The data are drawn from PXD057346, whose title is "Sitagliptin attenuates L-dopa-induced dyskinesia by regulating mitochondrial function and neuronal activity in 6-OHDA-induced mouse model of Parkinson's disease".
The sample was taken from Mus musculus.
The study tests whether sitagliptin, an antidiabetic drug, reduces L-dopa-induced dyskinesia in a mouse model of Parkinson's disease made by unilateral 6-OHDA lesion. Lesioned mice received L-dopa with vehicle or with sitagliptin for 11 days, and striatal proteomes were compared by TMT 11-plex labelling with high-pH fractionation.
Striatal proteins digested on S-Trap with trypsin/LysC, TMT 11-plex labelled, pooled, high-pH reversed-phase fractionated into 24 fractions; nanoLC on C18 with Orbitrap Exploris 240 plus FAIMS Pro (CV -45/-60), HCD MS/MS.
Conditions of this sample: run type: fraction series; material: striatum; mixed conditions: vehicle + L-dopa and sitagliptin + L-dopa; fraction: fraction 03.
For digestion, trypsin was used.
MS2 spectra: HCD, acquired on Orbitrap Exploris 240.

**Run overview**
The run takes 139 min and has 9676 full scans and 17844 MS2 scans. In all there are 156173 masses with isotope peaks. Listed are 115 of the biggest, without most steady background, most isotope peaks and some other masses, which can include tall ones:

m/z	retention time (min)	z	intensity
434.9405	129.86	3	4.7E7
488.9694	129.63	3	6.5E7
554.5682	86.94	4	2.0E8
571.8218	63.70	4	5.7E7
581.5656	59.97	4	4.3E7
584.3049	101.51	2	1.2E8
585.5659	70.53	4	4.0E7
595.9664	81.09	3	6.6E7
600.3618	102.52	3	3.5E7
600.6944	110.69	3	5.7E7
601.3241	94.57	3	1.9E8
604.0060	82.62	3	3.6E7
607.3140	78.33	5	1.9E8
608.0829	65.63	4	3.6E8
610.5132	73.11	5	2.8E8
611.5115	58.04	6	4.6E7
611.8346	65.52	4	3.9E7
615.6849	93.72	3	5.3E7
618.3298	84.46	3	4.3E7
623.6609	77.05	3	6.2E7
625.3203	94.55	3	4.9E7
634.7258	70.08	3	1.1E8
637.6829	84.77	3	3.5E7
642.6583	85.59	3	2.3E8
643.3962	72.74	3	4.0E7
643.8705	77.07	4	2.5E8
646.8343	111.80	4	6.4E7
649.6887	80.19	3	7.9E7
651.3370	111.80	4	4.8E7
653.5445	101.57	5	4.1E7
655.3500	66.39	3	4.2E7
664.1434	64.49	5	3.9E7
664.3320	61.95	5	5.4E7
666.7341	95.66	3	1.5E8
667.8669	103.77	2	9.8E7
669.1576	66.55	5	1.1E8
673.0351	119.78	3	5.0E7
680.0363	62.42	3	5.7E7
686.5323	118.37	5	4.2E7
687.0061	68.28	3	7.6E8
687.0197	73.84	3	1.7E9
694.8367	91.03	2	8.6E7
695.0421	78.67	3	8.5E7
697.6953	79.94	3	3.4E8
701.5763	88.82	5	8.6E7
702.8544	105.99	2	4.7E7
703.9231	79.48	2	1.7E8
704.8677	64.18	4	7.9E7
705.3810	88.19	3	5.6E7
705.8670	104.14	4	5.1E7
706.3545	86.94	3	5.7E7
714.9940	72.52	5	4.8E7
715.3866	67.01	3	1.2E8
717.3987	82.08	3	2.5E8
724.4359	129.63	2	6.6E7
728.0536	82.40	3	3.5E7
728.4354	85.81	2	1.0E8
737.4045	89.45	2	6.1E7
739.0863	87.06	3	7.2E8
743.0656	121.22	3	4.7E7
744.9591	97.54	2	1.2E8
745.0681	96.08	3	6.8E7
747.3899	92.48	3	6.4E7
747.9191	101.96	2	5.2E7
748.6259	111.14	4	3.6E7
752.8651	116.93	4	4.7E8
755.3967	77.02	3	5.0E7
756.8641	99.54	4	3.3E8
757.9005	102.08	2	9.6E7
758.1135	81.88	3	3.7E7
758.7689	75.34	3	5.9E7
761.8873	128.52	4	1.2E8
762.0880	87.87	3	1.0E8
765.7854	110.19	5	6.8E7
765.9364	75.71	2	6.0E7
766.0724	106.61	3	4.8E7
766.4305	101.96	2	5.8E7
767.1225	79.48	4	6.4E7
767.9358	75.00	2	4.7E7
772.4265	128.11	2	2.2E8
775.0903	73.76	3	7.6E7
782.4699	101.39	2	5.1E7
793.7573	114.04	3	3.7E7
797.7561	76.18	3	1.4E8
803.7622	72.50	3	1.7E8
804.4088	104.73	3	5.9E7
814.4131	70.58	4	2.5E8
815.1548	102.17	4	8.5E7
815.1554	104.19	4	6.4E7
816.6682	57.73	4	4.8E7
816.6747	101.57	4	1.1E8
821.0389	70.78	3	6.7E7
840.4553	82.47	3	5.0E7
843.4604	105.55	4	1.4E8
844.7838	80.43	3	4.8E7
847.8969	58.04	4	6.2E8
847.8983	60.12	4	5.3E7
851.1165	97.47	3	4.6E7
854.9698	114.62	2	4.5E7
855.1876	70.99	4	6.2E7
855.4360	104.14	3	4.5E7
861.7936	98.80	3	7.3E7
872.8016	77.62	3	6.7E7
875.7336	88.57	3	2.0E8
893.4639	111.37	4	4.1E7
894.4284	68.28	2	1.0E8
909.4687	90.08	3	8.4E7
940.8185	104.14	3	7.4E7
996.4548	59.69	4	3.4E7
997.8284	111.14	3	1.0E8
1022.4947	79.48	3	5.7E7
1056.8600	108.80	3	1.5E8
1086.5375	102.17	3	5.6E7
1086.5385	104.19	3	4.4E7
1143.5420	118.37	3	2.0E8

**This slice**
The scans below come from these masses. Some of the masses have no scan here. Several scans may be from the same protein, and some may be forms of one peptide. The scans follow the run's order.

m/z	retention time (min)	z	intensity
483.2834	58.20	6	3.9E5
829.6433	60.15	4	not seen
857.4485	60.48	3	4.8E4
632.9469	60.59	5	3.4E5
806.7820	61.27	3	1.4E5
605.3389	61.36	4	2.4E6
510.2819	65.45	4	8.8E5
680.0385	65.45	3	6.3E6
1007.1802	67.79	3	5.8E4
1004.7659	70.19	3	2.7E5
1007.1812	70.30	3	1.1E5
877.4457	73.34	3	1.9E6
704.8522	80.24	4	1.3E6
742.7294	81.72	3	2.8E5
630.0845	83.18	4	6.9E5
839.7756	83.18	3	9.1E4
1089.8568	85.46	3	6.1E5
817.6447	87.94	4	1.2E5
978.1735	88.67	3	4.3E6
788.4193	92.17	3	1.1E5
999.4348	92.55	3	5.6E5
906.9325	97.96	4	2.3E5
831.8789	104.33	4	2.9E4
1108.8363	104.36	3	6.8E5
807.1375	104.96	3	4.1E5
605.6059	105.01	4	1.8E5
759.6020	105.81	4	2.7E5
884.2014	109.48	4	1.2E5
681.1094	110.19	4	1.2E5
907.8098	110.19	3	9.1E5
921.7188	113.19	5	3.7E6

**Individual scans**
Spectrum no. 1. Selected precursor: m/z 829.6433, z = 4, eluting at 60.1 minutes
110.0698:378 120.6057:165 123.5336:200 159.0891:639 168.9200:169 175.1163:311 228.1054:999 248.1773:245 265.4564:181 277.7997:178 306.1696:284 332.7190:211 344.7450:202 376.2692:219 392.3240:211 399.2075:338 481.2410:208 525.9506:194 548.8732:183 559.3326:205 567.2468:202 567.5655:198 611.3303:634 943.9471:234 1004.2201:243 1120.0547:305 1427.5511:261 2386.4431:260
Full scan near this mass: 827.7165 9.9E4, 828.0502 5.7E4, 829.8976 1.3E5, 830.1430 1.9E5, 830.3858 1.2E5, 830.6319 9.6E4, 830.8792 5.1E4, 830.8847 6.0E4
Proposed peptide: none found

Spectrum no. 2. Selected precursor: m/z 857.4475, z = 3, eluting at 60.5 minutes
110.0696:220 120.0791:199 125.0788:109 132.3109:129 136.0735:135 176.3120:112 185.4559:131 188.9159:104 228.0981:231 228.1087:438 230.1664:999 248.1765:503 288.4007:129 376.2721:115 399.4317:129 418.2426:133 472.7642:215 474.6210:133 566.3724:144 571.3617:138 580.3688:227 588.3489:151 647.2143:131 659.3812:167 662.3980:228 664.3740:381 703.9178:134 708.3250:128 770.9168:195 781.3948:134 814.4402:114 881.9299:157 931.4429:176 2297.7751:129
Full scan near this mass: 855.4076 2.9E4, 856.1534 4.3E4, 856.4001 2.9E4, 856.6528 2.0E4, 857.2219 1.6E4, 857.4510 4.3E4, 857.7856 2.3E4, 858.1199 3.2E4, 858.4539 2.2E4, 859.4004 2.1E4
Proposed peptide: (+229.16)-STPTAEDVTAPLVDERAPDK(+229.16)
ID confidence: fairly high
Ion assignments:
230.1664,intact tag
376.2721,y1
418.2426,b2
472.7642,y6++
588.3489,y3
659.3812,y4
770.9168,y12++
931.4429,b7

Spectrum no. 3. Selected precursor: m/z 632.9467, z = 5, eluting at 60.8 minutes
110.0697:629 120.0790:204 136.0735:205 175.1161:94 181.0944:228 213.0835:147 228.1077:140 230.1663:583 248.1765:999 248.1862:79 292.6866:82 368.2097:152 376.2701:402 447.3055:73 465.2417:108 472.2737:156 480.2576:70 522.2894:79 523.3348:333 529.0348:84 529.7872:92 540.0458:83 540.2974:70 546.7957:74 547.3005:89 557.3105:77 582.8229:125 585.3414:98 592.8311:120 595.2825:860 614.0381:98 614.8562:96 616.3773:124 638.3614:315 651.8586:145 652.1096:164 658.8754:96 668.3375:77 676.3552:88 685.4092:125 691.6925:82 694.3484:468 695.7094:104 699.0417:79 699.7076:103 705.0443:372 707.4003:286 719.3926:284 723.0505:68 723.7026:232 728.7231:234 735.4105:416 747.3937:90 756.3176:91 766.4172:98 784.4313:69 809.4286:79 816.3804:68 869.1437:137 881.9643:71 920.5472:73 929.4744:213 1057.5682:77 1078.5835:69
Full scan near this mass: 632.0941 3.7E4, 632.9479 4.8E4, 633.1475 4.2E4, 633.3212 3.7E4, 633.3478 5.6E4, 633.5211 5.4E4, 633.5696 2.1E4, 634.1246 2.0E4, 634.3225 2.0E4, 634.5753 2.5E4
Proposed peptide: (+229.16)-RIADEN(+0.98)GK(+229.16)PRPAFSNALEPDFK(+229.16)
ID confidence: fairly high
Ion assignments:
120.0790,immonium F
230.1663,intact tag
368.2097,y4++
376.2701,y1
465.2417,b6++
523.3348,y2
638.3614,y3
685.4092,b4
705.0443,b15+++
728.7231,b16+++
735.4105,y4
766.4172,b17+++
809.4286,b18+++
929.4744,b6

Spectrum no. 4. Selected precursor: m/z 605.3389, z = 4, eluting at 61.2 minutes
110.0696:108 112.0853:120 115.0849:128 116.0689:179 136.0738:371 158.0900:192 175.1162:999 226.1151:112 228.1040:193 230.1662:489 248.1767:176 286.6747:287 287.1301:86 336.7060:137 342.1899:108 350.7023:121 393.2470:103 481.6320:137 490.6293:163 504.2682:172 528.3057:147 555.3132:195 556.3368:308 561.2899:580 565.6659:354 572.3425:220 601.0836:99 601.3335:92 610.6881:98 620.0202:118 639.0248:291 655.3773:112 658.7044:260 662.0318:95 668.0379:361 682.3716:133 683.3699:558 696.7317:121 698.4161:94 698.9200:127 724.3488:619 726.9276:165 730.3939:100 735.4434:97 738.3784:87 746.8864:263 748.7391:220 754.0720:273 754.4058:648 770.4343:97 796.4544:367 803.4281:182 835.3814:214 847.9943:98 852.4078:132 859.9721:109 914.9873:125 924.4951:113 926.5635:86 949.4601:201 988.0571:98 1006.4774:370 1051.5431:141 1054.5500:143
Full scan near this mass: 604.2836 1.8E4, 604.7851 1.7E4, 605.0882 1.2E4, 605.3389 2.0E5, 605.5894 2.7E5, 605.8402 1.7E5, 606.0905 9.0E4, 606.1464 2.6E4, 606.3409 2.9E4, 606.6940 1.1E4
Proposed peptide: (+229.16)-WRQLIEK(+229.16)GPQYGSLER
ID confidence: high
Ion assignments:
112.0853,immonium R-NH3
136.0738,immonium Y
158.0900,y1-NH3
175.1162,y1
226.1151,internal-PQ
230.1662,intact tag
286.6747,b2++
287.1301,y2-NH3
342.1899,b3-NH3++
350.7023,b3++
490.6293,b8+++
504.2682,y4
528.3057,b6++
555.3132,b2-NH3
561.2899,y5
565.6659,b10+++
572.3425,b2
601.0836,prec-NH3++++
601.3335,prec-NH3++++ isotope
620.0202,b11+++
639.0248,b12+++
668.0379,b13+++
682.3716,y10++
683.3699,b3-NH3
698.4161,b7-NH3++
698.9200,b7-NH3++ isotope
724.3488,y6
726.9276,b8-NH3++
735.4434,b8++
738.3784,y11-NH3++
746.8864,y11++
748.7391,b15+++
796.4544,b4-NH3
803.4281,y12++
835.3814,y7-NH3
847.9943,b10++
852.4078,y7
859.9721,y13++
914.9873,y14-H2O++
926.5635,b5
949.4601,y8
1006.4774,y9

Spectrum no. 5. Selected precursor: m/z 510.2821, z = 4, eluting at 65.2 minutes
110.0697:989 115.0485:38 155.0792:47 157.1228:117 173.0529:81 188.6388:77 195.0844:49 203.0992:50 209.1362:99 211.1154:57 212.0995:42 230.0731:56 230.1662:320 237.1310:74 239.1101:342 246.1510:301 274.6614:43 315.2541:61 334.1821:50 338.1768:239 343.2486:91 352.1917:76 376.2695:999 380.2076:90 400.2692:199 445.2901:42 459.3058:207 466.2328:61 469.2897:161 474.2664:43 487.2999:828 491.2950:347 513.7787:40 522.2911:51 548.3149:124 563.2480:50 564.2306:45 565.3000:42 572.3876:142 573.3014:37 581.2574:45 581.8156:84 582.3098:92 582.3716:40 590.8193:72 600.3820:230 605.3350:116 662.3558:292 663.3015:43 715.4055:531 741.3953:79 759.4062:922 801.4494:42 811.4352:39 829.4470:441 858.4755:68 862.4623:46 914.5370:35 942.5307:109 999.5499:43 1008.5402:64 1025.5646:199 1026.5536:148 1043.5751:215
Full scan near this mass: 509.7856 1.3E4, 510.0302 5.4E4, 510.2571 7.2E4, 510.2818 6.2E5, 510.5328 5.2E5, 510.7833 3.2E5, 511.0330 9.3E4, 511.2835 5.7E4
Proposed peptide: (+229.16)-IGSLDNITHVPGGGN(+0.98)K(+229.16)
ID confidence: high
Ion assignments:
110.0697,immonium H
115.0485,internal-GG
155.0792,internal-PG
173.0529,internal-GN(+0.98)
188.6388,y1++
209.1362,internal-HV-CO
211.1154,internal-TH-CO
212.0995,internal-PGG
230.0731,internal-DN
230.1662,intact tag
237.1310,internal-HV
239.1101,internal-TH
246.1510,y2++
274.6614,y3++
315.2541,a1
334.1821,internal-HVP
338.1768,internal-THV
343.2486,b1
352.1917,internal-ITH
376.2695,y1
380.2076,y6++
400.2692,b2
459.3058,a3
466.2328,internal-NITH
469.2897,b3-H2O
474.2664,y2-NH3
487.2999,b3
491.2950,y2
548.3149,y3
572.3876,a4
581.8156,b9-H2O++
582.3098,b9-NH3++
582.3716,b4-H2O
590.8193,b9++
600.3820,b4
605.3350,y4
662.3558,y5
715.4055,b5
759.4062,y6
801.4494,a6
811.4352,b6-H2O
829.4470,b6
858.4755,y7
914.5370,a7
942.5307,b7
1025.5646,b8-H2O
1026.5536,b8-NH3
1043.5751,b8

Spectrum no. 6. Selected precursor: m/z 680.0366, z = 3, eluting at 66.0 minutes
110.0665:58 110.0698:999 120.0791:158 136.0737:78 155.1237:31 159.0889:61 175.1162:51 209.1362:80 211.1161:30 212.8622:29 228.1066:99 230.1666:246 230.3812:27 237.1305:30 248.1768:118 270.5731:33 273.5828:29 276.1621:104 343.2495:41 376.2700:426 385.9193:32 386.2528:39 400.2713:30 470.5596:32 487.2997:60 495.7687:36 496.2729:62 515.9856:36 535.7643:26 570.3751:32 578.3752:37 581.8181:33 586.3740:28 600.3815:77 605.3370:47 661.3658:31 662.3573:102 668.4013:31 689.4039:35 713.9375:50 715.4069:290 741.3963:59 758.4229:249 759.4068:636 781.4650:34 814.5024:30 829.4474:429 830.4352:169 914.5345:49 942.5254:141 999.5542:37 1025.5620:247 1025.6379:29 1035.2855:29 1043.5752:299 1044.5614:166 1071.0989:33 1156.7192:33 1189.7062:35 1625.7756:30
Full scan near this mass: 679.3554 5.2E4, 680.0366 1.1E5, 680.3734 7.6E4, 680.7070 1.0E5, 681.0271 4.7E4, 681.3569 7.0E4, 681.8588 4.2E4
Same neutral mass as scan 5, at another charge. Recurring here: that scan's b5, b6, b7, b8, y1, y4, y5 and y6.
Proposed peptide: (+229.16)-IGSLDNITHVPGGGN(+0.98)K(+229.16)
ID confidence: high
Ion assignments:
110.0698,immonium H
209.1362,internal-HV-CO
230.1666,intact tag
237.1305,internal-HV
343.2495,b1
376.2700,y1
400.2713,b2
487.2997,b3
581.8181,b9-H2O++
600.3815,b4
605.3370,y4
662.3573,y5
715.4069,b5
759.4068,y6
829.4474,b6
914.5345,a7
942.5254,b7
1025.5620,b8-H2O
1043.5752,b8

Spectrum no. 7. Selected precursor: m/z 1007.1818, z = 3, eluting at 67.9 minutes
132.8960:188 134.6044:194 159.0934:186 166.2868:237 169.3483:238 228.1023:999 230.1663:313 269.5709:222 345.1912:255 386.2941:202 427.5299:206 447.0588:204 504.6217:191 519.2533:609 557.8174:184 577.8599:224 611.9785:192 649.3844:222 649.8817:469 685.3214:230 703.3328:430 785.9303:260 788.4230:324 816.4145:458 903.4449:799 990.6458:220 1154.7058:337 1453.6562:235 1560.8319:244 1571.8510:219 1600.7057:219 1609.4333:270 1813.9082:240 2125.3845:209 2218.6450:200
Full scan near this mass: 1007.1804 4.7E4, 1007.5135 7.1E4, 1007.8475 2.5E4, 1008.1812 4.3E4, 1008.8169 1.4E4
Proposed peptide: (+229.16)-N(+0.98)SSPSISPNTSFASDGSPSPLGGIK(+229.16)R
ID confidence: fairly high
Ion assignments:
230.1663,intact tag
345.1912,b1
519.2533,b3
649.3844,y11++
685.3214,b5-H2O
703.3328,b5
785.9303,y14++
788.4230,a6
816.4145,b6
903.4449,b7

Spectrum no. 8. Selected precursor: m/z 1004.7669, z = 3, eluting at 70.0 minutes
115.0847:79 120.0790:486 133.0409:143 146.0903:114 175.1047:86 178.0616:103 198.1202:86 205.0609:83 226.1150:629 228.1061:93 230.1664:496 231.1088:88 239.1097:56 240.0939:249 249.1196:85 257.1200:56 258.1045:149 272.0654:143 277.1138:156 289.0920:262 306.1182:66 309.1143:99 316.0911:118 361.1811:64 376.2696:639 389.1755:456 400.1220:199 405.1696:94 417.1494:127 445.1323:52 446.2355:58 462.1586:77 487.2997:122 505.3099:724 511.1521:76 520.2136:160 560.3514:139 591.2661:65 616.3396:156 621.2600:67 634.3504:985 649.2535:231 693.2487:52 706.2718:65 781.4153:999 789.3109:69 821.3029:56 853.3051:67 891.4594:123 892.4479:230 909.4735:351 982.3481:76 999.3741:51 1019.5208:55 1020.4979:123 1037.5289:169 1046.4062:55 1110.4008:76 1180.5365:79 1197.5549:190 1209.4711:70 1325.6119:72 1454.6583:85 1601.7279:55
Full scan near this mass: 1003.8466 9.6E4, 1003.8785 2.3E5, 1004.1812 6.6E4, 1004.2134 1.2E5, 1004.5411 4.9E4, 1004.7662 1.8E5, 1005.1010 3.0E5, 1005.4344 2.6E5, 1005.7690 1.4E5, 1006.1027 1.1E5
Proposed peptide: TTPQYMEGM(+15.99)EQVFEQC(+57.02)QQFEEK(+229.16)
ID confidence: low
Other possibilities: TTPQYM(+15.99)EGMEQVFEQC(+57.02)QQFEEK(+229.16) (low)
The fragments leave the site open.
Ion assignments, taking the likeliest candidate:
120.0790,immonium F
133.0409,immonium C(cam)
175.1047,a2
198.1202,internal-PQ-CO
205.0609,internal-GM(+15.99)
226.1150,internal-PQ
230.1664,intact tag
240.0939,internal-EQ-H2O
249.1196,internal-FE-CO
257.1200,internal-QQ
258.1045,internal-EQ
277.1138,internal-FE
289.0920,internal-QC(+57.02)
376.2696,y1
389.1755,internal-PQY
405.1696,internal-FEQ
417.1494,internal-QC(+57.02)Q
446.2355,y5-H2O++
462.1586,internal-GM(+15.99)EQ
487.2997,y2-H2O
505.3099,y2
520.2136,internal-PQYM
591.2661,b5
616.3396,y3-H2O
634.3504,y3
649.2535,internal-PQYME
706.2718,internal-PQYMEG
781.4153,y4
891.4594,y5-H2O
892.4479,y5-NH3
909.4735,y5
1019.5208,y6-H2O
1020.4979,y6-NH3
1037.5289,y6
1180.5365,y7-NH3
1197.5549,y7
1325.6119,y8
1454.6583,y9
1601.7279,y10

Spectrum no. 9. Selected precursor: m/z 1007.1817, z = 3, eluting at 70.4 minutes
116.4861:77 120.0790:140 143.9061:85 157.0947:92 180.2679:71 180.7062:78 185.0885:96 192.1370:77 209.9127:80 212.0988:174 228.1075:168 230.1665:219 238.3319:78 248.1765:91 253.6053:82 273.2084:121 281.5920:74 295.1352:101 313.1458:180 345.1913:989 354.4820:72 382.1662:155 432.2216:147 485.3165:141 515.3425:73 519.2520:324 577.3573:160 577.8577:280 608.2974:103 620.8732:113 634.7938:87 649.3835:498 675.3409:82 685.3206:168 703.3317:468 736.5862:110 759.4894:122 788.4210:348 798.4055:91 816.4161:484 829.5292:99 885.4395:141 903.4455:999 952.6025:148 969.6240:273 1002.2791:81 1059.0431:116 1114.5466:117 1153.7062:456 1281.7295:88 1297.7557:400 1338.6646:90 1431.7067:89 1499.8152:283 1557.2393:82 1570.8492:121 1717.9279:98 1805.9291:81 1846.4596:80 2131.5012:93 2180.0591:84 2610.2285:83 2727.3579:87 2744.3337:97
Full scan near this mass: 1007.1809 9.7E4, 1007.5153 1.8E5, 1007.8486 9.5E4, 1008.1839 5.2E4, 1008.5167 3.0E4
Same precursor as scan 7, but 2 min later. Recurring here: scan 7's b1, b3, b5, b6, b7 and y11++.
Proposed peptide: (+229.16)-N(+0.98)SSPSISPNTSFASDGSPSPLGGIK(+229.16)R
ID confidence: high
Ion assignments:
120.0790,immonium F
157.0947,internal-SP-CO
185.0885,internal-SP
212.0988,internal-PN
230.1665,intact tag
295.1352,internal-PNT-H2O
313.1458,internal-PNT
345.1913,b1
432.2216,b2
485.3165,y7++
515.3425,y2-NH3
519.2520,b3
577.3573,y9++
620.8732,y10++
649.3835,y11++
675.3409,a5
685.3206,b5-H2O
703.3317,b5
759.4894,y5
788.4210,a6
798.4055,b6-H2O
816.4161,b6
885.4395,b7-H2O
903.4455,b7
952.6025,y7-NH3
969.6240,y7
1059.0431,y19++
1114.5466,b9
1153.7062,y9
1297.7557,y11
1499.8152,y13
1570.8492,y14
1717.9279,y15

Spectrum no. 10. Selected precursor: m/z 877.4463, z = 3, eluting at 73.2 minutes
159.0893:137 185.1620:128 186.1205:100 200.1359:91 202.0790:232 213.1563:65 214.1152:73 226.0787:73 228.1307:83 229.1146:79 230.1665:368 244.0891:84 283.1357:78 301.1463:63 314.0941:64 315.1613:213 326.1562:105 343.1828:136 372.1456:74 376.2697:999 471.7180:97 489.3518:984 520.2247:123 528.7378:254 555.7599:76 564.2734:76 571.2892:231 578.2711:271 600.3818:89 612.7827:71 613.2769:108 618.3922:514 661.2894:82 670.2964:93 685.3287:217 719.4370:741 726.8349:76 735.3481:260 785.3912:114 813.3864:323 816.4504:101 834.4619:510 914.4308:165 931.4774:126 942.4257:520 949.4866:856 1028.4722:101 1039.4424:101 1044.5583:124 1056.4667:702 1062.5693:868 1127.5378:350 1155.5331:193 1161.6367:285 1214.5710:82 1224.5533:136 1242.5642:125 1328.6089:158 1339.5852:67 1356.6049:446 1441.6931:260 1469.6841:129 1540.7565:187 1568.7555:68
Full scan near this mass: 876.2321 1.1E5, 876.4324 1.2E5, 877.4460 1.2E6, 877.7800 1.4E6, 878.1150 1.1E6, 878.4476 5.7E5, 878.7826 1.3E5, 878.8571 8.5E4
Proposed peptide: WRVENQENVSNLVIDDTELK(+229.16)
ID confidence: high
Ion assignments:
159.0893,immonium W
185.1620,internal-LV-CO
186.1205,internal-NV-CO
200.1359,internal-NL-CO
202.0790,internal-SN
213.1563,internal-LV
214.1152,internal-NV
226.0787,internal-EN-H2O
228.1307,internal-NL
229.1146,internal-VE
230.1665,intact tag
244.0891,internal-EN
283.1357,internal-NVS-H2O
301.1463,internal-NVS
315.1613,internal-SNL
326.1562,b2-NH3
343.1828,b2
372.1456,internal-ENQ
376.2697,y1
471.7180,b7++
489.3518,y2
520.2247,b8-NH3++
528.7378,b8++
571.2892,b4
578.2711,b9++
600.3818,y3-H2O
612.7827,b10-H2O++
613.2769,b10-NH3++
618.3922,y3
670.2964,b11-NH3++
685.3287,b5
719.4370,y4
726.8349,b12-NH3++
735.3481,b12++
785.3912,a6
813.3864,b6
816.4504,y5-H2O
834.4619,y5
914.4308,a7
931.4774,y6-H2O
942.4257,b7
949.4866,y6
1028.4722,a8
1039.4424,b8-NH3
1044.5583,y7-H2O
1056.4667,b8
1062.5693,y7
1127.5378,a9
1155.5331,b9
1161.6367,y8
1214.5710,a10
1224.5533,b10-H2O
1242.5642,b10
1328.6089,a11
1339.5852,b11-NH3
1356.6049,b11
1441.6931,a12
1469.6841,b12
1540.7565,a13
1568.7555,b13

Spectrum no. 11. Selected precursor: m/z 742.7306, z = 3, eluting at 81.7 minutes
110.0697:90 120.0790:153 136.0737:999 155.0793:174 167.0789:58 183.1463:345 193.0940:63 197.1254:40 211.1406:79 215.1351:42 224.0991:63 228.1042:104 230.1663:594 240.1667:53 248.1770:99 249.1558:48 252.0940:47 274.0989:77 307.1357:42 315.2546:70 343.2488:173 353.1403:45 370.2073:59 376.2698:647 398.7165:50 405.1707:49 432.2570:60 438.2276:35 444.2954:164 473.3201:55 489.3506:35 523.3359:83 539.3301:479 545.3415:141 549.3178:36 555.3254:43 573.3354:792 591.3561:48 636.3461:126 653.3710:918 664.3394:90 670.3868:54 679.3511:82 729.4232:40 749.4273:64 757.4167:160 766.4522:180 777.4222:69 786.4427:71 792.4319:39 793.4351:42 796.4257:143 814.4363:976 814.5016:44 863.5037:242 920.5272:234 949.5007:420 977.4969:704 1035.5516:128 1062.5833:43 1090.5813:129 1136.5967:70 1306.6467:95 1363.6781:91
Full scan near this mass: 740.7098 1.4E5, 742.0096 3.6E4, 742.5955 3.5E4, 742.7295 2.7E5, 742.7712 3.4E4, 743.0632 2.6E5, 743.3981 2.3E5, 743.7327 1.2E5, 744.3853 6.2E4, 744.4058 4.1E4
Proposed peptide: (+229.16)-LTEPSGYLTDGPINYK(+229.16)
ID confidence: high
Ion assignments:
136.0737,immonium Y
155.0793,internal-GP
183.1463,internal-PI-CO
197.1254,internal-LT-H2O
211.1406,internal-PI
215.1351,internal-LT
230.1663,intact tag
274.0989,internal-TDG
315.2546,a1
343.2488,b1
376.2698,y1
405.1707,internal-PSGY
432.2570,y5++
444.2954,b2
539.3301,y2
545.3415,a3
555.3254,b3-H2O
573.3354,b3
636.3461,y3-NH3
653.3710,y3
670.3868,b4
729.4232,a5
749.4273,y4-NH3
757.4167,b5
766.4522,y4
786.4427,a6
796.4257,b6-H2O
814.4363,b6
863.5037,y5
920.5272,y6
949.5007,a7
977.4969,b7
1035.5516,y7
1062.5833,a8
1090.5813,b8
1136.5967,y8
1306.6467,b10
1363.6781,b11

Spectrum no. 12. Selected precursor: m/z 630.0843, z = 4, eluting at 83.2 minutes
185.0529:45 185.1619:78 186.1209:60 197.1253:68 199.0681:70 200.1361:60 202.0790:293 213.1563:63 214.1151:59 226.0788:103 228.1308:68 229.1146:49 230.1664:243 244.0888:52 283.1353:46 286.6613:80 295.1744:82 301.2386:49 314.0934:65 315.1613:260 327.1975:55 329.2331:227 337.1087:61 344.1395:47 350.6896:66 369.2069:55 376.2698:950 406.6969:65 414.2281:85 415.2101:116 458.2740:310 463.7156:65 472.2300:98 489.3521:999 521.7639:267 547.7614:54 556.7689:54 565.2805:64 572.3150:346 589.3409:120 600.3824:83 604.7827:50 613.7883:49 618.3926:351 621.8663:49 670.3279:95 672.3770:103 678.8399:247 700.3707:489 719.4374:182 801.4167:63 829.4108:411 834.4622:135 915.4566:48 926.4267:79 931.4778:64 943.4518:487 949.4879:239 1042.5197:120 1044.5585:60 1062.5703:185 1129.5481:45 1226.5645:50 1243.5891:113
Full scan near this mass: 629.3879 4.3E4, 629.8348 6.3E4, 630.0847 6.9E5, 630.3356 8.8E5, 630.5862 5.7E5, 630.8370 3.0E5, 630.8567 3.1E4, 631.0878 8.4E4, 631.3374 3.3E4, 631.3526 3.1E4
Against scan 10, the neutral mass is about 113.01 Da lighter. Shared peaks include that scan's y1, y2, y3, y4, y5, y6 and y7. Moved by the same mass: scan 10's b4 to 458.2740 (b2 here), b5 to 572.3150 (b3 here), b6 to 700.3707 (b4 here), b7 to 829.4108 (b5 here), b8 to 943.4518 (b6 here).
Proposed peptide: (+229.16)-VENQENVSNLVIDDTELK(+229.16)
ID confidence: high
Ion assignments:
185.1619,internal-LV-CO
186.1209,internal-NV-CO
200.1361,internal-NL-CO
202.0790,internal-SN
213.1563,internal-LV
214.1151,internal-NV
226.0788,internal-EN-H2O
228.1308,internal-NL
229.1146,internal-ID
230.1664,intact tag
244.0888,internal-EN
301.2386,a1
315.1613,internal-SNL
327.1975,internal-NLV
329.2331,b1
344.1395,internal-IDD
376.2698,y1
414.2281,internal-VSNL
458.2740,b2
489.3521,y2
572.3150,b3
600.3824,y3-H2O
618.3926,y3
672.3770,a4
700.3707,b4
719.4374,y4
801.4167,a5
829.4108,b5
834.4622,y5
915.4566,a6
926.4267,b6-NH3
931.4778,y6-H2O
943.4518,b6
949.4879,y6
1042.5197,b7
1044.5585,y7-H2O
1062.5703,y7
1129.5481,b8
1226.5645,b9-NH3
1243.5891,b9

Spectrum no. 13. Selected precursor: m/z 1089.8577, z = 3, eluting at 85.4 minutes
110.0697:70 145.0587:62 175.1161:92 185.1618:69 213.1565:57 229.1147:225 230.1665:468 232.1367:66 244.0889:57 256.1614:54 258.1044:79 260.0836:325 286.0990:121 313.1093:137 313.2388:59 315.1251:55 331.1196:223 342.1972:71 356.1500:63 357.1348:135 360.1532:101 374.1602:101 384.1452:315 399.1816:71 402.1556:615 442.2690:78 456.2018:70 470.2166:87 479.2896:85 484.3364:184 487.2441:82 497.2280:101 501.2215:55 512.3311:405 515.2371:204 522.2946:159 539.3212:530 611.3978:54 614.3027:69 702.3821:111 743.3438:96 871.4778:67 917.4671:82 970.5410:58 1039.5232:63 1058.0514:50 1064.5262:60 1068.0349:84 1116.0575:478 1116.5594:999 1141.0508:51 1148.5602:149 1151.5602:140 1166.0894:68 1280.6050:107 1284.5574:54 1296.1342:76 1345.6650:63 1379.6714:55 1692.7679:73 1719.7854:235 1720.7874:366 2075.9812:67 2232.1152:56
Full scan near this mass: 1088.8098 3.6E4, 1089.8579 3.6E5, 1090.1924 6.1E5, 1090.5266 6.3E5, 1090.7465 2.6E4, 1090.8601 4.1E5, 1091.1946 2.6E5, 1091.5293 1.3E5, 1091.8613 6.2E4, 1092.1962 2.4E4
Proposed peptide: SGDAAIVEMVPGK(+229.16)PM(+15.99)C(+57.02)VESFSQYPPLGR
ID confidence: low
Other possibilities: SGDAAIVEM(+15.99)VPGK(+229.16)PMC(+57.02)VESFSQYPPLGR (very low); SGDAAIVEMVP(+15.99)GK(+229.16)PMC(+57.02)VESFSQYPPLGR (very low)
The fragments leave the site open.
Ion assignments, taking the likeliest candidate:
145.0587,b2
175.1161,y1
230.1665,intact tag
232.1367,y2
244.0889,internal-GDA
256.1614,internal-AAI
258.1044,internal-DAA
260.0836,b3
313.1093,b4-H2O
315.1251,internal-GDAA
331.1196,b4
342.1972,internal-IVE
360.1532,internal-VEM
374.1602,a5
384.1452,b5-H2O
402.1556,b5
442.2690,y4
487.2441,a6
497.2280,b6-H2O
512.3311,internal-PGK(+229.16)
515.2371,b6
522.2946,y5-NH3
539.3212,y5
611.3978,internal-VPGK(+229.16)
614.3027,b7
702.3821,y6
743.3438,b8
917.4671,y8
1064.5262,y9
1151.5602,y10
1280.6050,y11
1379.6714,y12
1719.7854,y15-CH4SO
1720.7874,y15-CH4SO isotope

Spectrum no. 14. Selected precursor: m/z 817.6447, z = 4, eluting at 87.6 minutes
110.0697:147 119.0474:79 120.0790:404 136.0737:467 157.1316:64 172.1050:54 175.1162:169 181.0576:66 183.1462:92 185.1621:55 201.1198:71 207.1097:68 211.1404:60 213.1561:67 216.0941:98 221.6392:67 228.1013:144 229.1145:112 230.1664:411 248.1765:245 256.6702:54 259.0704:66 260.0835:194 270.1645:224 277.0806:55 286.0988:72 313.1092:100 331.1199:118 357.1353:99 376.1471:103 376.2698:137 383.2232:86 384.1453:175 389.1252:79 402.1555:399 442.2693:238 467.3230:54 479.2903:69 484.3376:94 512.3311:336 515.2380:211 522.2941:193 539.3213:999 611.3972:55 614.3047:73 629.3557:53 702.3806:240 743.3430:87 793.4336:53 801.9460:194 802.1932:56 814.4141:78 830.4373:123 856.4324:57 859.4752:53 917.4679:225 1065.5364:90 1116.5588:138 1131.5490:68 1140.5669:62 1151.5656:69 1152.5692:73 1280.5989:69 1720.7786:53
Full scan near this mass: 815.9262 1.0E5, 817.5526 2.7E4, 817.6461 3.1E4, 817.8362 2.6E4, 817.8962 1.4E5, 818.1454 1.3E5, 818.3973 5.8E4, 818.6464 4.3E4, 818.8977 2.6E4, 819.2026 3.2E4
Proposed peptide: SGDAAIVEMVPGK(+229.16)PM(+15.99)C(+57.02)VESFSQYPPLGR
ID confidence: low
Other possibilities: SGDAAIVEM(+15.99)VPGK(+229.16)PMC(+57.02)VESFSQYPPLGR (very low); SGDAAIVEMVP(+15.99)GK(+229.16)PMC(+57.02)VESFSQYPPLGR (very low)
The fragments leave the site open.
Ion assignments, taking the likeliest candidate:
120.0790,immonium F
136.0737,immonium Y
175.1162,y1
183.1462,internal-PL-CO
185.1621,internal-IV-CO
201.1198,internal-VE-CO
211.1404,internal-PL
213.1561,internal-IV
216.0941,internal-SQ
221.6392,y4++
229.1145,internal-VE
230.1664,intact tag
260.0835,b3
270.1645,y5++
313.1092,b4-H2O
331.1199,b4
384.1453,b5-H2O
402.1555,b5
442.2693,y4
512.3311,internal-PGK(+229.16)
515.2380,b6
522.2941,y5-NH3
539.3213,y5
611.3972,internal-VPGK(+229.16)
614.3047,b7
702.3806,y6
743.3430,b8
830.4373,y7
917.4679,y8
1151.5656,y10
1152.5692,y10 isotope
1280.5989,y11

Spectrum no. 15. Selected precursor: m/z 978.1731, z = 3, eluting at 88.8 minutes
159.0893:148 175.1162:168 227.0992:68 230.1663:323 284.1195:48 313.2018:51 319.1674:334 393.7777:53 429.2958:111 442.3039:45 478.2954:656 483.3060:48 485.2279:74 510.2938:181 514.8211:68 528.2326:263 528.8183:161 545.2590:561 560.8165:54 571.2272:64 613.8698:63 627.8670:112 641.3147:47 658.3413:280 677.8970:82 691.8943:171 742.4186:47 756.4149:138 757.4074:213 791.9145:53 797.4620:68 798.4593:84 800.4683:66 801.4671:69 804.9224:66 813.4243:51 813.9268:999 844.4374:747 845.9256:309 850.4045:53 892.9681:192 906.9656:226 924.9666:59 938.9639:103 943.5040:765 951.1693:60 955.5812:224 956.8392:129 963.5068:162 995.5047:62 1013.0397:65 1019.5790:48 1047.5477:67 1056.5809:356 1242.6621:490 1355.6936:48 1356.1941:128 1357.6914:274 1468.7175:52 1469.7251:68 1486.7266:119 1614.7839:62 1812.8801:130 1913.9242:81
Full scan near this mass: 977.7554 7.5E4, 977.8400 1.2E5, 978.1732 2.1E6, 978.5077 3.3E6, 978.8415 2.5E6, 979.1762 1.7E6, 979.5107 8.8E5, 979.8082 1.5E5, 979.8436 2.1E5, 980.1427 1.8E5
Proposed peptide: (+229.16)-M(+15.99)GLK(+229.16)DTPTQEDWLVSVLPEGSR
ID confidence: high
Ion assignments:
159.0893,immonium W
175.1162,y1
227.0992,internal-PE
230.1663,intact tag
284.1195,internal-PEG
319.1674,y3
483.3060,b3-CH4SO
510.2938,b5++
528.2326,y5-NH3
545.2590,y5
560.8165,b6++
571.2272,internal-PTQED
641.3147,y6-NH3
658.3413,y6
757.4074,y7
844.4374,y8
845.9256,b11++
938.9639,b12++
943.5040,y9
955.5812,b5-CH4SO
956.8392,prec-CH4SO+++
995.5047,b13++
1019.5790,b5
1056.5809,y10
1242.6621,y11
1357.6914,y12
1468.7175,y13-H2O
1469.7251,y13-H2O isotope
1486.7266,y13
1614.7839,y14
1812.8801,y16
1913.9242,y17

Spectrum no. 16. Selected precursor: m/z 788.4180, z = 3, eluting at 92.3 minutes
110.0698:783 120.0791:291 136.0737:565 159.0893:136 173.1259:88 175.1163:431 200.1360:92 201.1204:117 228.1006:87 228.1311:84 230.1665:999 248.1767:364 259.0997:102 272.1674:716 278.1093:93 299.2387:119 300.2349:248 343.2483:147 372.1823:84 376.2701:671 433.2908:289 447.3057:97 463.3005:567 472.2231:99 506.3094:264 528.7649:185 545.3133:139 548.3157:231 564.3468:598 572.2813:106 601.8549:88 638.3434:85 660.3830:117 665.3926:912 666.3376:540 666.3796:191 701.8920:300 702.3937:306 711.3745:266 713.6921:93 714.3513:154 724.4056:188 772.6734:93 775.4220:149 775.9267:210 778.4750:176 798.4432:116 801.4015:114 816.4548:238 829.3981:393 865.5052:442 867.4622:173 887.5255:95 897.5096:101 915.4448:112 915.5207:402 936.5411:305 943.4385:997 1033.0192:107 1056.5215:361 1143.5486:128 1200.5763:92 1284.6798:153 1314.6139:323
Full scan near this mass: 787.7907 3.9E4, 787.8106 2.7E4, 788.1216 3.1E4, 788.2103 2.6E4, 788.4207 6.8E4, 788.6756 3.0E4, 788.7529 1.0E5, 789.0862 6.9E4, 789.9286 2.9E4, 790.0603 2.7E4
Proposed peptide: (+229.16)-LYC(+57.02)YNLSGNLASLTTSK(+229.16)
ID confidence: high
Ion assignments:
136.0737,immonium Y
173.1259,internal-LS-CO
200.1360,internal-NL-CO
201.1204,internal-LS
228.1311,internal-NL
230.1665,intact tag
259.0997,internal-SGN
278.1093,internal-YN
343.2483,b1
372.1823,internal-NLSG
376.2701,y1
463.3005,y2
506.3094,b2
564.3468,y3
638.3434,a3
665.3926,y4
666.3376,b3
701.8920,y12-H2O++
702.3937,y12-NH3++
778.4750,y5
801.4015,a4
829.3981,b4
865.5052,y6
915.4448,a5
936.5411,y7
943.4385,b5
1056.5215,b6
1143.5486,b7
1200.5763,b8
1314.6139,b9

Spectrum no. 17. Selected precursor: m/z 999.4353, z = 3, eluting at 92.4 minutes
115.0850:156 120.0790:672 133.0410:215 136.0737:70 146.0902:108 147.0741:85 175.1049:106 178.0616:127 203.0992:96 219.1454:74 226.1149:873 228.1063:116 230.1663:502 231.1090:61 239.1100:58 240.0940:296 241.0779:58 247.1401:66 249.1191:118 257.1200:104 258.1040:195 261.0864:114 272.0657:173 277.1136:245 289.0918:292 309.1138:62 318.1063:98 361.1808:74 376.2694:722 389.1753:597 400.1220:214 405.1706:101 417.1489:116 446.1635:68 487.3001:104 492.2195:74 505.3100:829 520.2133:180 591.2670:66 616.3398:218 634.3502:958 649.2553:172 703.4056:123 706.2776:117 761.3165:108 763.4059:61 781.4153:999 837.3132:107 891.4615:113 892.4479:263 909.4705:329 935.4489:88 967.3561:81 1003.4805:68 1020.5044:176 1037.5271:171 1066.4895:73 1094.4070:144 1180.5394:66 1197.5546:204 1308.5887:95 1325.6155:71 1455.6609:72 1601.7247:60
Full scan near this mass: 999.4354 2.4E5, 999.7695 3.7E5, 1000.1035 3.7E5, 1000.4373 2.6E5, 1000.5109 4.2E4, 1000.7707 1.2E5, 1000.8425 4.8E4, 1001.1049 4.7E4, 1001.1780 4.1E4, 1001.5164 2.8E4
Proposed peptide: TTPQYMEGMEQVFEQC(+57.02)QQFEEK(+229.16)
ID confidence: high
Ion assignments:
120.0790,immonium F
133.0410,immonium C(cam)
136.0737,immonium Y
175.1049,a2
203.0992,b2
219.1454,internal-VF-CO
226.1149,internal-PQ
230.1663,intact tag
240.0940,internal-EQ-H2O
247.1401,internal-VF
249.1191,internal-FE-CO
257.1200,internal-QQ
258.1040,internal-EQ
261.0864,internal-ME
277.1136,internal-FE
289.0918,internal-QC(+57.02)
318.1063,internal-MEG
376.2694,y1
389.1753,internal-PQY
405.1706,internal-FEQ
417.1489,internal-QC(+57.02)Q
446.1635,internal-GMEQ
487.3001,y2-H2O
505.3100,y2
520.2133,internal-PQYM
591.2670,b5
616.3398,y3-H2O
634.3502,y3
649.2553,internal-PQYME
706.2776,internal-PQYMEG
763.4059,y4-H2O
781.4153,y4
891.4615,y5-H2O
892.4479,y5-NH3
909.4705,y5
1020.5044,y6-NH3
1037.5271,y6
1180.5394,y7-NH3
1197.5546,y7
1308.5887,y8-NH3
1325.6155,y8
1601.7247,y10

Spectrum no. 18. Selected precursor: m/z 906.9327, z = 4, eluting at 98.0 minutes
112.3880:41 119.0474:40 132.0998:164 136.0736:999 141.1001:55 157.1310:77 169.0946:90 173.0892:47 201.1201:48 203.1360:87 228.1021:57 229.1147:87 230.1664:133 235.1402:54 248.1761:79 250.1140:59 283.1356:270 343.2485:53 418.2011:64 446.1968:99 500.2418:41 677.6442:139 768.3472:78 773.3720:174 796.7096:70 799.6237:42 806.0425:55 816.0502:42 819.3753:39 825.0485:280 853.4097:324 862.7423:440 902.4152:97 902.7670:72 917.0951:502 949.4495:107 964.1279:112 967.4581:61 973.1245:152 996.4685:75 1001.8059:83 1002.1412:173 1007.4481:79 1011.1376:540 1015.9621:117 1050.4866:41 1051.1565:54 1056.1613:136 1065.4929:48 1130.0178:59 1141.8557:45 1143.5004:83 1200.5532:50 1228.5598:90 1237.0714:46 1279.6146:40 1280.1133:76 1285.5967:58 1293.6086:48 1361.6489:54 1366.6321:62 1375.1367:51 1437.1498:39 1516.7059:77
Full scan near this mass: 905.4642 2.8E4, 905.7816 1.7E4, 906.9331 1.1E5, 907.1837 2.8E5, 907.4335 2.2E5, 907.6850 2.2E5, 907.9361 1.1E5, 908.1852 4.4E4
Proposed peptide: (+229.16)-LGEEDEQGWC(+57.02)RGRLDSGQLGLYPANYVEAI
ID confidence: fairly high
Ion assignments:
132.0998,y1
136.0736,immonium Y
141.1001,internal-PA-CO
169.0946,internal-PA
201.1201,internal-LD-CO
203.1360,y2
229.1147,internal-LD
230.1664,intact tag
283.1356,internal-PAN
343.2485,b1
446.1968,internal-YPAN
677.6442,b15+++
768.3472,b18+++
773.3720,b5
806.0425,b19+++
825.0485,b20+++
862.7423,b21+++
902.4152,b6
917.0951,b22+++
949.4495,b23+++
973.1245,b24+++
1007.4481,b15-NH3++
1011.1376,b25+++
1015.9621,b15++
1065.4929,b26+++
1143.5004,b18-NH3++
1228.5598,b20-NH3++
1237.0714,b20++
1293.6086,b21++
1366.6321,b22-NH3++
1375.1367,b22++

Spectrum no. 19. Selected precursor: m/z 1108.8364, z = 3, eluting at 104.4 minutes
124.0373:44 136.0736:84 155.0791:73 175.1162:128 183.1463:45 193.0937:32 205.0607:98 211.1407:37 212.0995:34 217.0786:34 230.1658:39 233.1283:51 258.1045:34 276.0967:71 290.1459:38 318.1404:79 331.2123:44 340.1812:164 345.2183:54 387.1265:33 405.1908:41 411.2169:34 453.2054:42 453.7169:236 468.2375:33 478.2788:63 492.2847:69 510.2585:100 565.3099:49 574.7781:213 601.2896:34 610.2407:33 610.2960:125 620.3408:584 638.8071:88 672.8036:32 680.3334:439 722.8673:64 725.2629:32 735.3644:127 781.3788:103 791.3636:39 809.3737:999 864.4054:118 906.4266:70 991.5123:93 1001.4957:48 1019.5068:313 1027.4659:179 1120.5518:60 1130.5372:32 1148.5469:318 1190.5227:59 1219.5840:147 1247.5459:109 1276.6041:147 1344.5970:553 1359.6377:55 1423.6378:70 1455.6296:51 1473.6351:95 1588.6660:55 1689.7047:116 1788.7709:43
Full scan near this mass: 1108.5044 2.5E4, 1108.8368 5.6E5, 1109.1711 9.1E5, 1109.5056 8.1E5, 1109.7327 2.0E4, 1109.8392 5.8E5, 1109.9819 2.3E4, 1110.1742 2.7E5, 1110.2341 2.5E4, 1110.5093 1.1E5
Proposed peptide: (+229.16)-TFSDEPLEAGM(+15.99)IVTDEPGYYEDGAFGIR
ID confidence: high
Ion assignments:
136.0736,immonium Y
155.0791,internal-PG
175.1162,y1
183.1463,internal-PL-CO
205.0607,internal-GM(+15.99)
211.1407,internal-PL
217.0786,internal-TD
230.1658,intact tag
258.1045,internal-EAG
276.0967,internal-AGM(+15.99)
318.1404,internal-GM(+15.99)I
331.2123,b1
340.1812,internal-EPL
345.2183,y3
411.2169,internal-PLEA
468.2375,internal-PLEAG
478.2788,b2
492.2847,y4
565.3099,b3
610.2407,internal-PGYYE
620.3408,y6
672.8036,y12++
680.3334,b4
725.2629,internal-PGYYED
735.3644,y7
781.3788,a5
791.3636,b5-H2O
809.3737,b5
864.4054,y8
906.4266,b6
991.5123,a7
1001.4957,b7-H2O
1019.5068,b7
1027.4659,y9
1120.5518,a8
1130.5372,b8-H2O
1148.5469,b8
1190.5227,y10
1219.5840,b9
1247.5459,y11
1276.6041,b10
1344.5970,y12
1359.6377,b11-CH4SO
1423.6378,b11
1455.6296,y13-H2O
1473.6351,y13
1588.6660,y14
1689.7047,y15
1788.7709,y16

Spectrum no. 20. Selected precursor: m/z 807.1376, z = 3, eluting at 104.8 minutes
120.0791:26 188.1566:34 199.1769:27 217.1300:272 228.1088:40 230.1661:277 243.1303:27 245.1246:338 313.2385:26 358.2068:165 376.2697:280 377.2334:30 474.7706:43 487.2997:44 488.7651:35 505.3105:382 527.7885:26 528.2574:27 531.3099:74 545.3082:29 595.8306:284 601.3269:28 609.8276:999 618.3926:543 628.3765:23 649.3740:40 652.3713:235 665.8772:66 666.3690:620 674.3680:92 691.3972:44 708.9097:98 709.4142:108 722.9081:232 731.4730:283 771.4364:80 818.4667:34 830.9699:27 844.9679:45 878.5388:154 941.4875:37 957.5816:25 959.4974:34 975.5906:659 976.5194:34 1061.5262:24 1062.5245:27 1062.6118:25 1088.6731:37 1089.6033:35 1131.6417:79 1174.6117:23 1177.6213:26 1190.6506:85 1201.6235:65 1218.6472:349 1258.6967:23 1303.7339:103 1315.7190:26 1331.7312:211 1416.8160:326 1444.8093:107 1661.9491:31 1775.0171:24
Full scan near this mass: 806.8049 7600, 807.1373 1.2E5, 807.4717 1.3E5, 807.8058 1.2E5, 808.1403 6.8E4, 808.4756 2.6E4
Proposed peptide: (+229.16)-FSARPSTIELIPFIIEK(+229.16)
ID confidence: high
Ion assignments:
120.0791,immonium F
217.1300,internal-PF-CO
230.1661,intact tag
243.1303,internal-IE
245.1246,internal-PF
358.2068,internal-IPF
376.2697,y1
377.2334,b1
487.2997,y2-H2O
488.7651,b7++
505.3105,y2
528.2574,internal-PSTIE
545.3082,b8++
609.8276,b9++
618.3926,y3
666.3690,b10++
674.3680,b4-NH3
691.3972,b4
722.9081,b11++
731.4730,y4
771.4364,b12++
844.9679,b13++
878.5388,y5
957.5816,y6-H2O
959.4974,b7-NH3
975.5906,y6
976.5194,b7
1088.6731,y7
1089.6033,b8
1190.6506,a9
1201.6235,b9-NH3
1218.6472,b9
1303.7339,a10
1331.7312,b10
1416.8160,a11
1444.8093,b11

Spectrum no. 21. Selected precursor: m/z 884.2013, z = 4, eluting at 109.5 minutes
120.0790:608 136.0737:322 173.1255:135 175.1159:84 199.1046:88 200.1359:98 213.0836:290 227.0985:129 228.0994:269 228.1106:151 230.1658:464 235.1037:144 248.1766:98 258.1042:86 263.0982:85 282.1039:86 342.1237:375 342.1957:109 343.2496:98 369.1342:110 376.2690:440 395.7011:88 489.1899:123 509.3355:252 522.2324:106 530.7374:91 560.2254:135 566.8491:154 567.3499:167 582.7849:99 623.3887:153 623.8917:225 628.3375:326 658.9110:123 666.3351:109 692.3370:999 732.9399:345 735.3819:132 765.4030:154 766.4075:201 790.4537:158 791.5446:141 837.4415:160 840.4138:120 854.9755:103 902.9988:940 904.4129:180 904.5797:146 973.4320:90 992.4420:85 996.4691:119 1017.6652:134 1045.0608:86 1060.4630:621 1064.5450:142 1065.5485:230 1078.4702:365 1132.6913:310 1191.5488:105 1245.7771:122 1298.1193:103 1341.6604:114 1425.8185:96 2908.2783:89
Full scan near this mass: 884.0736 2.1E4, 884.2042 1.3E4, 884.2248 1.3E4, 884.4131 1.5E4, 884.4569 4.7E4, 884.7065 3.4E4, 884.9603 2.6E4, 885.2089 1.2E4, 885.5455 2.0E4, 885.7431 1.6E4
Proposed peptide: (+229.16)-LM(+15.99)SDPDSSIIDFYPEDFAIDLNGK(+229.16)K(+229.16)
ID confidence: fairly high
Ion assignments:
120.0790,immonium F
136.0737,immonium Y
199.1046,internal-PE-CO
213.0836,internal-DP
227.0985,internal-PE
230.1658,intact tag
235.1037,internal-DF-CO
263.0982,internal-DF
342.1237,internal-PED
342.1957,internal-IID
343.2496,b1
376.2690,y1
489.1899,internal-PEDF
509.3355,y5++
560.2254,internal-PEDFA
566.8491,y6++
567.3499,y6++ isotope
623.3887,y7++
623.8917,y7++ isotope
628.3375,b4-CH4SO
658.9110,y8++
692.3370,b4
840.4138,b6-CH4SO
902.9988,y12++
904.4129,b6
904.5797,y4
973.4320,b7-H2O
1017.6652,y5
1060.4630,b8-H2O
1078.4702,b8
1132.6913,y6
1191.5488,b9
1245.7771,y7

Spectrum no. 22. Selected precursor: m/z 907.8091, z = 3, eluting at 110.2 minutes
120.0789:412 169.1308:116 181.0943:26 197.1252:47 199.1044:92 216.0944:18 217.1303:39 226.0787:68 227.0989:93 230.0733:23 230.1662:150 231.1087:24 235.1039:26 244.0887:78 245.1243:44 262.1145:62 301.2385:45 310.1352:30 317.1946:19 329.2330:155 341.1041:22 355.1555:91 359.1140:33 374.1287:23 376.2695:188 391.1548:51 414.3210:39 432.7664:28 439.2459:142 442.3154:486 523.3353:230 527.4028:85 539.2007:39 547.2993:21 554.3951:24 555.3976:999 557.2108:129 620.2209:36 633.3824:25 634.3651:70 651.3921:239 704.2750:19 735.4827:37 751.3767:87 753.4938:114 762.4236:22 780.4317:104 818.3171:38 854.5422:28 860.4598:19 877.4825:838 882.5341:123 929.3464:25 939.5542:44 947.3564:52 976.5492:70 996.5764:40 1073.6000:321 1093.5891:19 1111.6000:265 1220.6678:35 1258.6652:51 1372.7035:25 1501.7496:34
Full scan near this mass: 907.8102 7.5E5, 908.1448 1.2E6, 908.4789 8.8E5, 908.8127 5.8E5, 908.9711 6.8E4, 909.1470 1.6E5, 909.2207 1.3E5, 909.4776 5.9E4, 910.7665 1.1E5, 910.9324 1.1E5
Proposed peptide: (+229.16)-VLIPTEGGDFNEFPVPEQFK(+229.16)
ID confidence: high
Ion assignments:
120.0789,immonium F
169.1308,internal-PV-CO
181.0943,internal-PT-H2O
197.1252,internal-PV
199.1044,internal-PT
216.0944,internal-NE-CO
217.1303,internal-FP-CO
226.0787,internal-NE-H2O
227.0989,internal-PE
230.0733,internal-GGD
230.1662,intact tag
244.0887,internal-NE
245.1243,internal-FP
262.1145,internal-FN
301.2385,a1
329.2330,b1
355.1555,internal-PEQ
359.1140,internal-EGGD
376.2695,y1
391.1548,internal-FNE
414.3210,a2
439.2459,y5++
442.3154,b2
523.3353,y2
527.4028,a3
555.3976,b3
557.2108,internal-PTEGGD
633.3824,y3-H2O
634.3651,y3-NH3
651.3921,y3
735.4827,b5-H2O
753.4938,b5
762.4236,y4-H2O
780.4317,y4
854.5422,a6
860.4598,y5-NH3
877.4825,y5
882.5341,b6
939.5542,b7
976.5492,y6
996.5764,b8
1073.6000,y7
1093.5891,b9-H2O
1111.6000,b9
1220.6678,y8
1258.6652,b10
1372.7035,b11
1501.7496,b12

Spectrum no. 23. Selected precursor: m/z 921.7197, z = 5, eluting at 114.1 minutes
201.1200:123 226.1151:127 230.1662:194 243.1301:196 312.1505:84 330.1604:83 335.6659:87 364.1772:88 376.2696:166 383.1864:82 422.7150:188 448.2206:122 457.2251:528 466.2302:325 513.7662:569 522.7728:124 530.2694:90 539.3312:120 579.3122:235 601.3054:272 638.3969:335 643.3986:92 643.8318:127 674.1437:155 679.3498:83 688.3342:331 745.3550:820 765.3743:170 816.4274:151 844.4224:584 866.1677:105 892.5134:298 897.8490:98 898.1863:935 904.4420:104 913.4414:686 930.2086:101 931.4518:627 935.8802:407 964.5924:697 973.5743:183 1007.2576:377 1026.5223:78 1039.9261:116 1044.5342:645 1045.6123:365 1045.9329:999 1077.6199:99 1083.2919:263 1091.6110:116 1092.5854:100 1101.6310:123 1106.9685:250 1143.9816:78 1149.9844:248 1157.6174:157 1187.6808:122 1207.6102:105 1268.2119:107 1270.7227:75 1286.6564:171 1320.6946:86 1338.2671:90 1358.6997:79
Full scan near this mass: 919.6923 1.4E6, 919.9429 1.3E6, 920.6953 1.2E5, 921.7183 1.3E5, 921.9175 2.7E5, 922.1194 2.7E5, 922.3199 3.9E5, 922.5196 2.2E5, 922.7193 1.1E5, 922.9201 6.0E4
Proposed peptide: (+229.16)-EGNASGVSLLEALDTILPPTRPTDK(+229.16)PLRLPLQDVYK(+229.16)
ID confidence: high
Ion assignments:
201.1200,internal-SL
230.1662,intact tag
243.1301,internal-LE
312.1505,internal-LDT-H2O
330.1604,internal-LDT
376.2696,y1
530.2694,b3
539.3312,y2
601.3054,b4
638.3969,y3
643.3986,y12+++
688.3342,b5
745.3550,b6
816.4274,a7
844.4224,b7
898.1863,y19+++
913.4414,b8-H2O
931.4518,b8
935.8802,y20+++
964.5924,y12++
973.5743,y21+++
1007.2576,y22+++
1026.5223,b9-H2O
1044.5342,b9
1083.2919,y24+++
1091.6110,y7
1106.9685,y25+++
1149.9844,y26+++
1157.6174,b10
1187.6808,y27+++
1286.6564,b11
1338.2671,y19-NH3++

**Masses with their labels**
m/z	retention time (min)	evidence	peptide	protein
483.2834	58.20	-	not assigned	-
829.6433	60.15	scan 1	not assigned	-
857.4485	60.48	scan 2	(+229.16)-STPTAEDVTAPLVDERAPDK(+229.16)	Mapt
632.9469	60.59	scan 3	(+229.16)-RIADEN(+0.98)GK(+229.16)PRPAFSNALEPDFK(+229.16)	Dag1
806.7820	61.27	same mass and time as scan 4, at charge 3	(+229.16)-WRQLIEK(+229.16)GPQYGSLER	Pacsin1
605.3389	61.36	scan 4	(+229.16)-WRQLIEK(+229.16)GPQYGSLER	Pacsin1
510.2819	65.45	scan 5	(+229.16)-IGSLDNITHVPGGGN(+0.98)K(+229.16)	Mapt
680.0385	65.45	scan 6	(+229.16)-IGSLDNITHVPGGGN(+0.98)K(+229.16)	Mapt
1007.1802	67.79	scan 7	(+229.16)-N(+0.98)SSPSISPNTSFASDGSPSPLGGIK(+229.16)R	Xrn2
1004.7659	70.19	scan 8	TTPQYMEGM(+15.99)EQVFEQC(+57.02)QQFEEK(+229.16) (site uncertain)	Pacsin1
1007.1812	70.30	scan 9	(+229.16)-N(+0.98)SSPSISPNTSFASDGSPSPLGGIK(+229.16)R	Xrn2
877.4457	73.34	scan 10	WRVENQENVSNLVIDDTELK(+229.16)	Cap1
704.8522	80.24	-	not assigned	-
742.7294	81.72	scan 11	(+229.16)-LTEPSGYLTDGPINYK(+229.16)	Atrnl1
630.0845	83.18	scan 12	(+229.16)-VENQENVSNLVIDDTELK(+229.16)	Cap1
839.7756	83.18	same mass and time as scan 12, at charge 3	(+229.16)-VENQENVSNLVIDDTELK(+229.16)	Cap1
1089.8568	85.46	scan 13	SGDAAIVEMVPGK(+229.16)PM(+15.99)C(+57.02)VESFSQYPPLGR (site uncertain)	Eef1a2
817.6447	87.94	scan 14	SGDAAIVEMVPGK(+229.16)PM(+15.99)C(+57.02)VESFSQYPPLGR (site uncertain)	Eef1a2
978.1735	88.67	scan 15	(+229.16)-M(+15.99)GLK(+229.16)DTPTQEDWLVSVLPEGSR	Xpnpep1
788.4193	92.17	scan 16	(+229.16)-LYC(+57.02)YNLSGNLASLTTSK(+229.16)	Atrnl1
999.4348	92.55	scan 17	TTPQYMEGMEQVFEQC(+57.02)QQFEEK(+229.16)	Pacsin1
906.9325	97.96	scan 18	(+229.16)-LGEEDEQGWC(+57.02)RGRLDSGQLGLYPANYVEAI	Pacsin1
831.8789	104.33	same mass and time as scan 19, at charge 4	(+229.16)-TFSDEPLEAGM(+15.99)IVTDEPGYYEDGAFGIR	Xpnpep1
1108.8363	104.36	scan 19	(+229.16)-TFSDEPLEAGM(+15.99)IVTDEPGYYEDGAFGIR	Xpnpep1
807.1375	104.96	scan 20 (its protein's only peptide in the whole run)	(+229.16)-FSARPSTIELIPFIIEK(+229.16)	Hacl1 (rests on one peptide)
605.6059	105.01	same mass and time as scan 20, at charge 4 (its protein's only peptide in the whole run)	(+229.16)-FSARPSTIELIPFIIEK(+229.16)	Hacl1 (rests on one peptide)
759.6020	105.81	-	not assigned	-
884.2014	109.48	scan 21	(+229.16)-LM(+15.99)SDPDSSIIDFYPEDFAIDLNGK(+229.16)K(+229.16)	Xrn2
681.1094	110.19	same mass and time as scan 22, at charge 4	(+229.16)-VLIPTEGGDFNEFPVPEQFK(+229.16)	Cap1
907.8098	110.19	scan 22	(+229.16)-VLIPTEGGDFNEFPVPEQFK(+229.16)	Cap1
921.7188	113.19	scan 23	(+229.16)-EGNASGVSLLEALDTILPPTRPTDK(+229.16)PLRLPLQDVYK(+229.16)	Eef1a2

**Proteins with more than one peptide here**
- Scans 2, 5 and 6: 2 peptides of Microtubule-associated protein tau (Mapt, P10637). These scans cover residues 57-76 and 646-661 of its 733 residues.
- Scans 4, 8, 17 and 18: 3 peptides of Protein kinase C and casein kinase substrate in neurons protein 1 (Pacsin1, Q61644). These scans cover residues 64-79, 216-237 and 412-441 of its 441 residues.
- Scans 7, 9 and 21: 2 peptides of 5'-3' exoribonuclease 2 (Xrn2, Q9DBR1). These scans cover residues 469-494 and 617-641 of its 951 residues.
- Scans 10, 12 and 22: 3 peptides of Adenylyl cyclase-associated protein 1 (Cap1, P40124). These scans cover residues 328-347 and 438-457 of its 474 residues.
- Scans 11 and 16: 2 peptides of Attractin-like protein 1 (Atrnl1, Q6A051). These scans cover residues 98-113 and 773-789 of its 1378 residues.
- Scans 13, 14 and 23: 2 peptides of Elongation factor 1-alpha 2 (Eef1a2, P62631). These scans cover residues 220-255 and 396-423 of its 463 residues.
- Scans 15 and 19: 2 peptides of Xaa-Pro aminopeptidase 1 (Xpnpep1, Q6P1B1). These scans cover residues 95-116 and 508-535 of its 623 residues.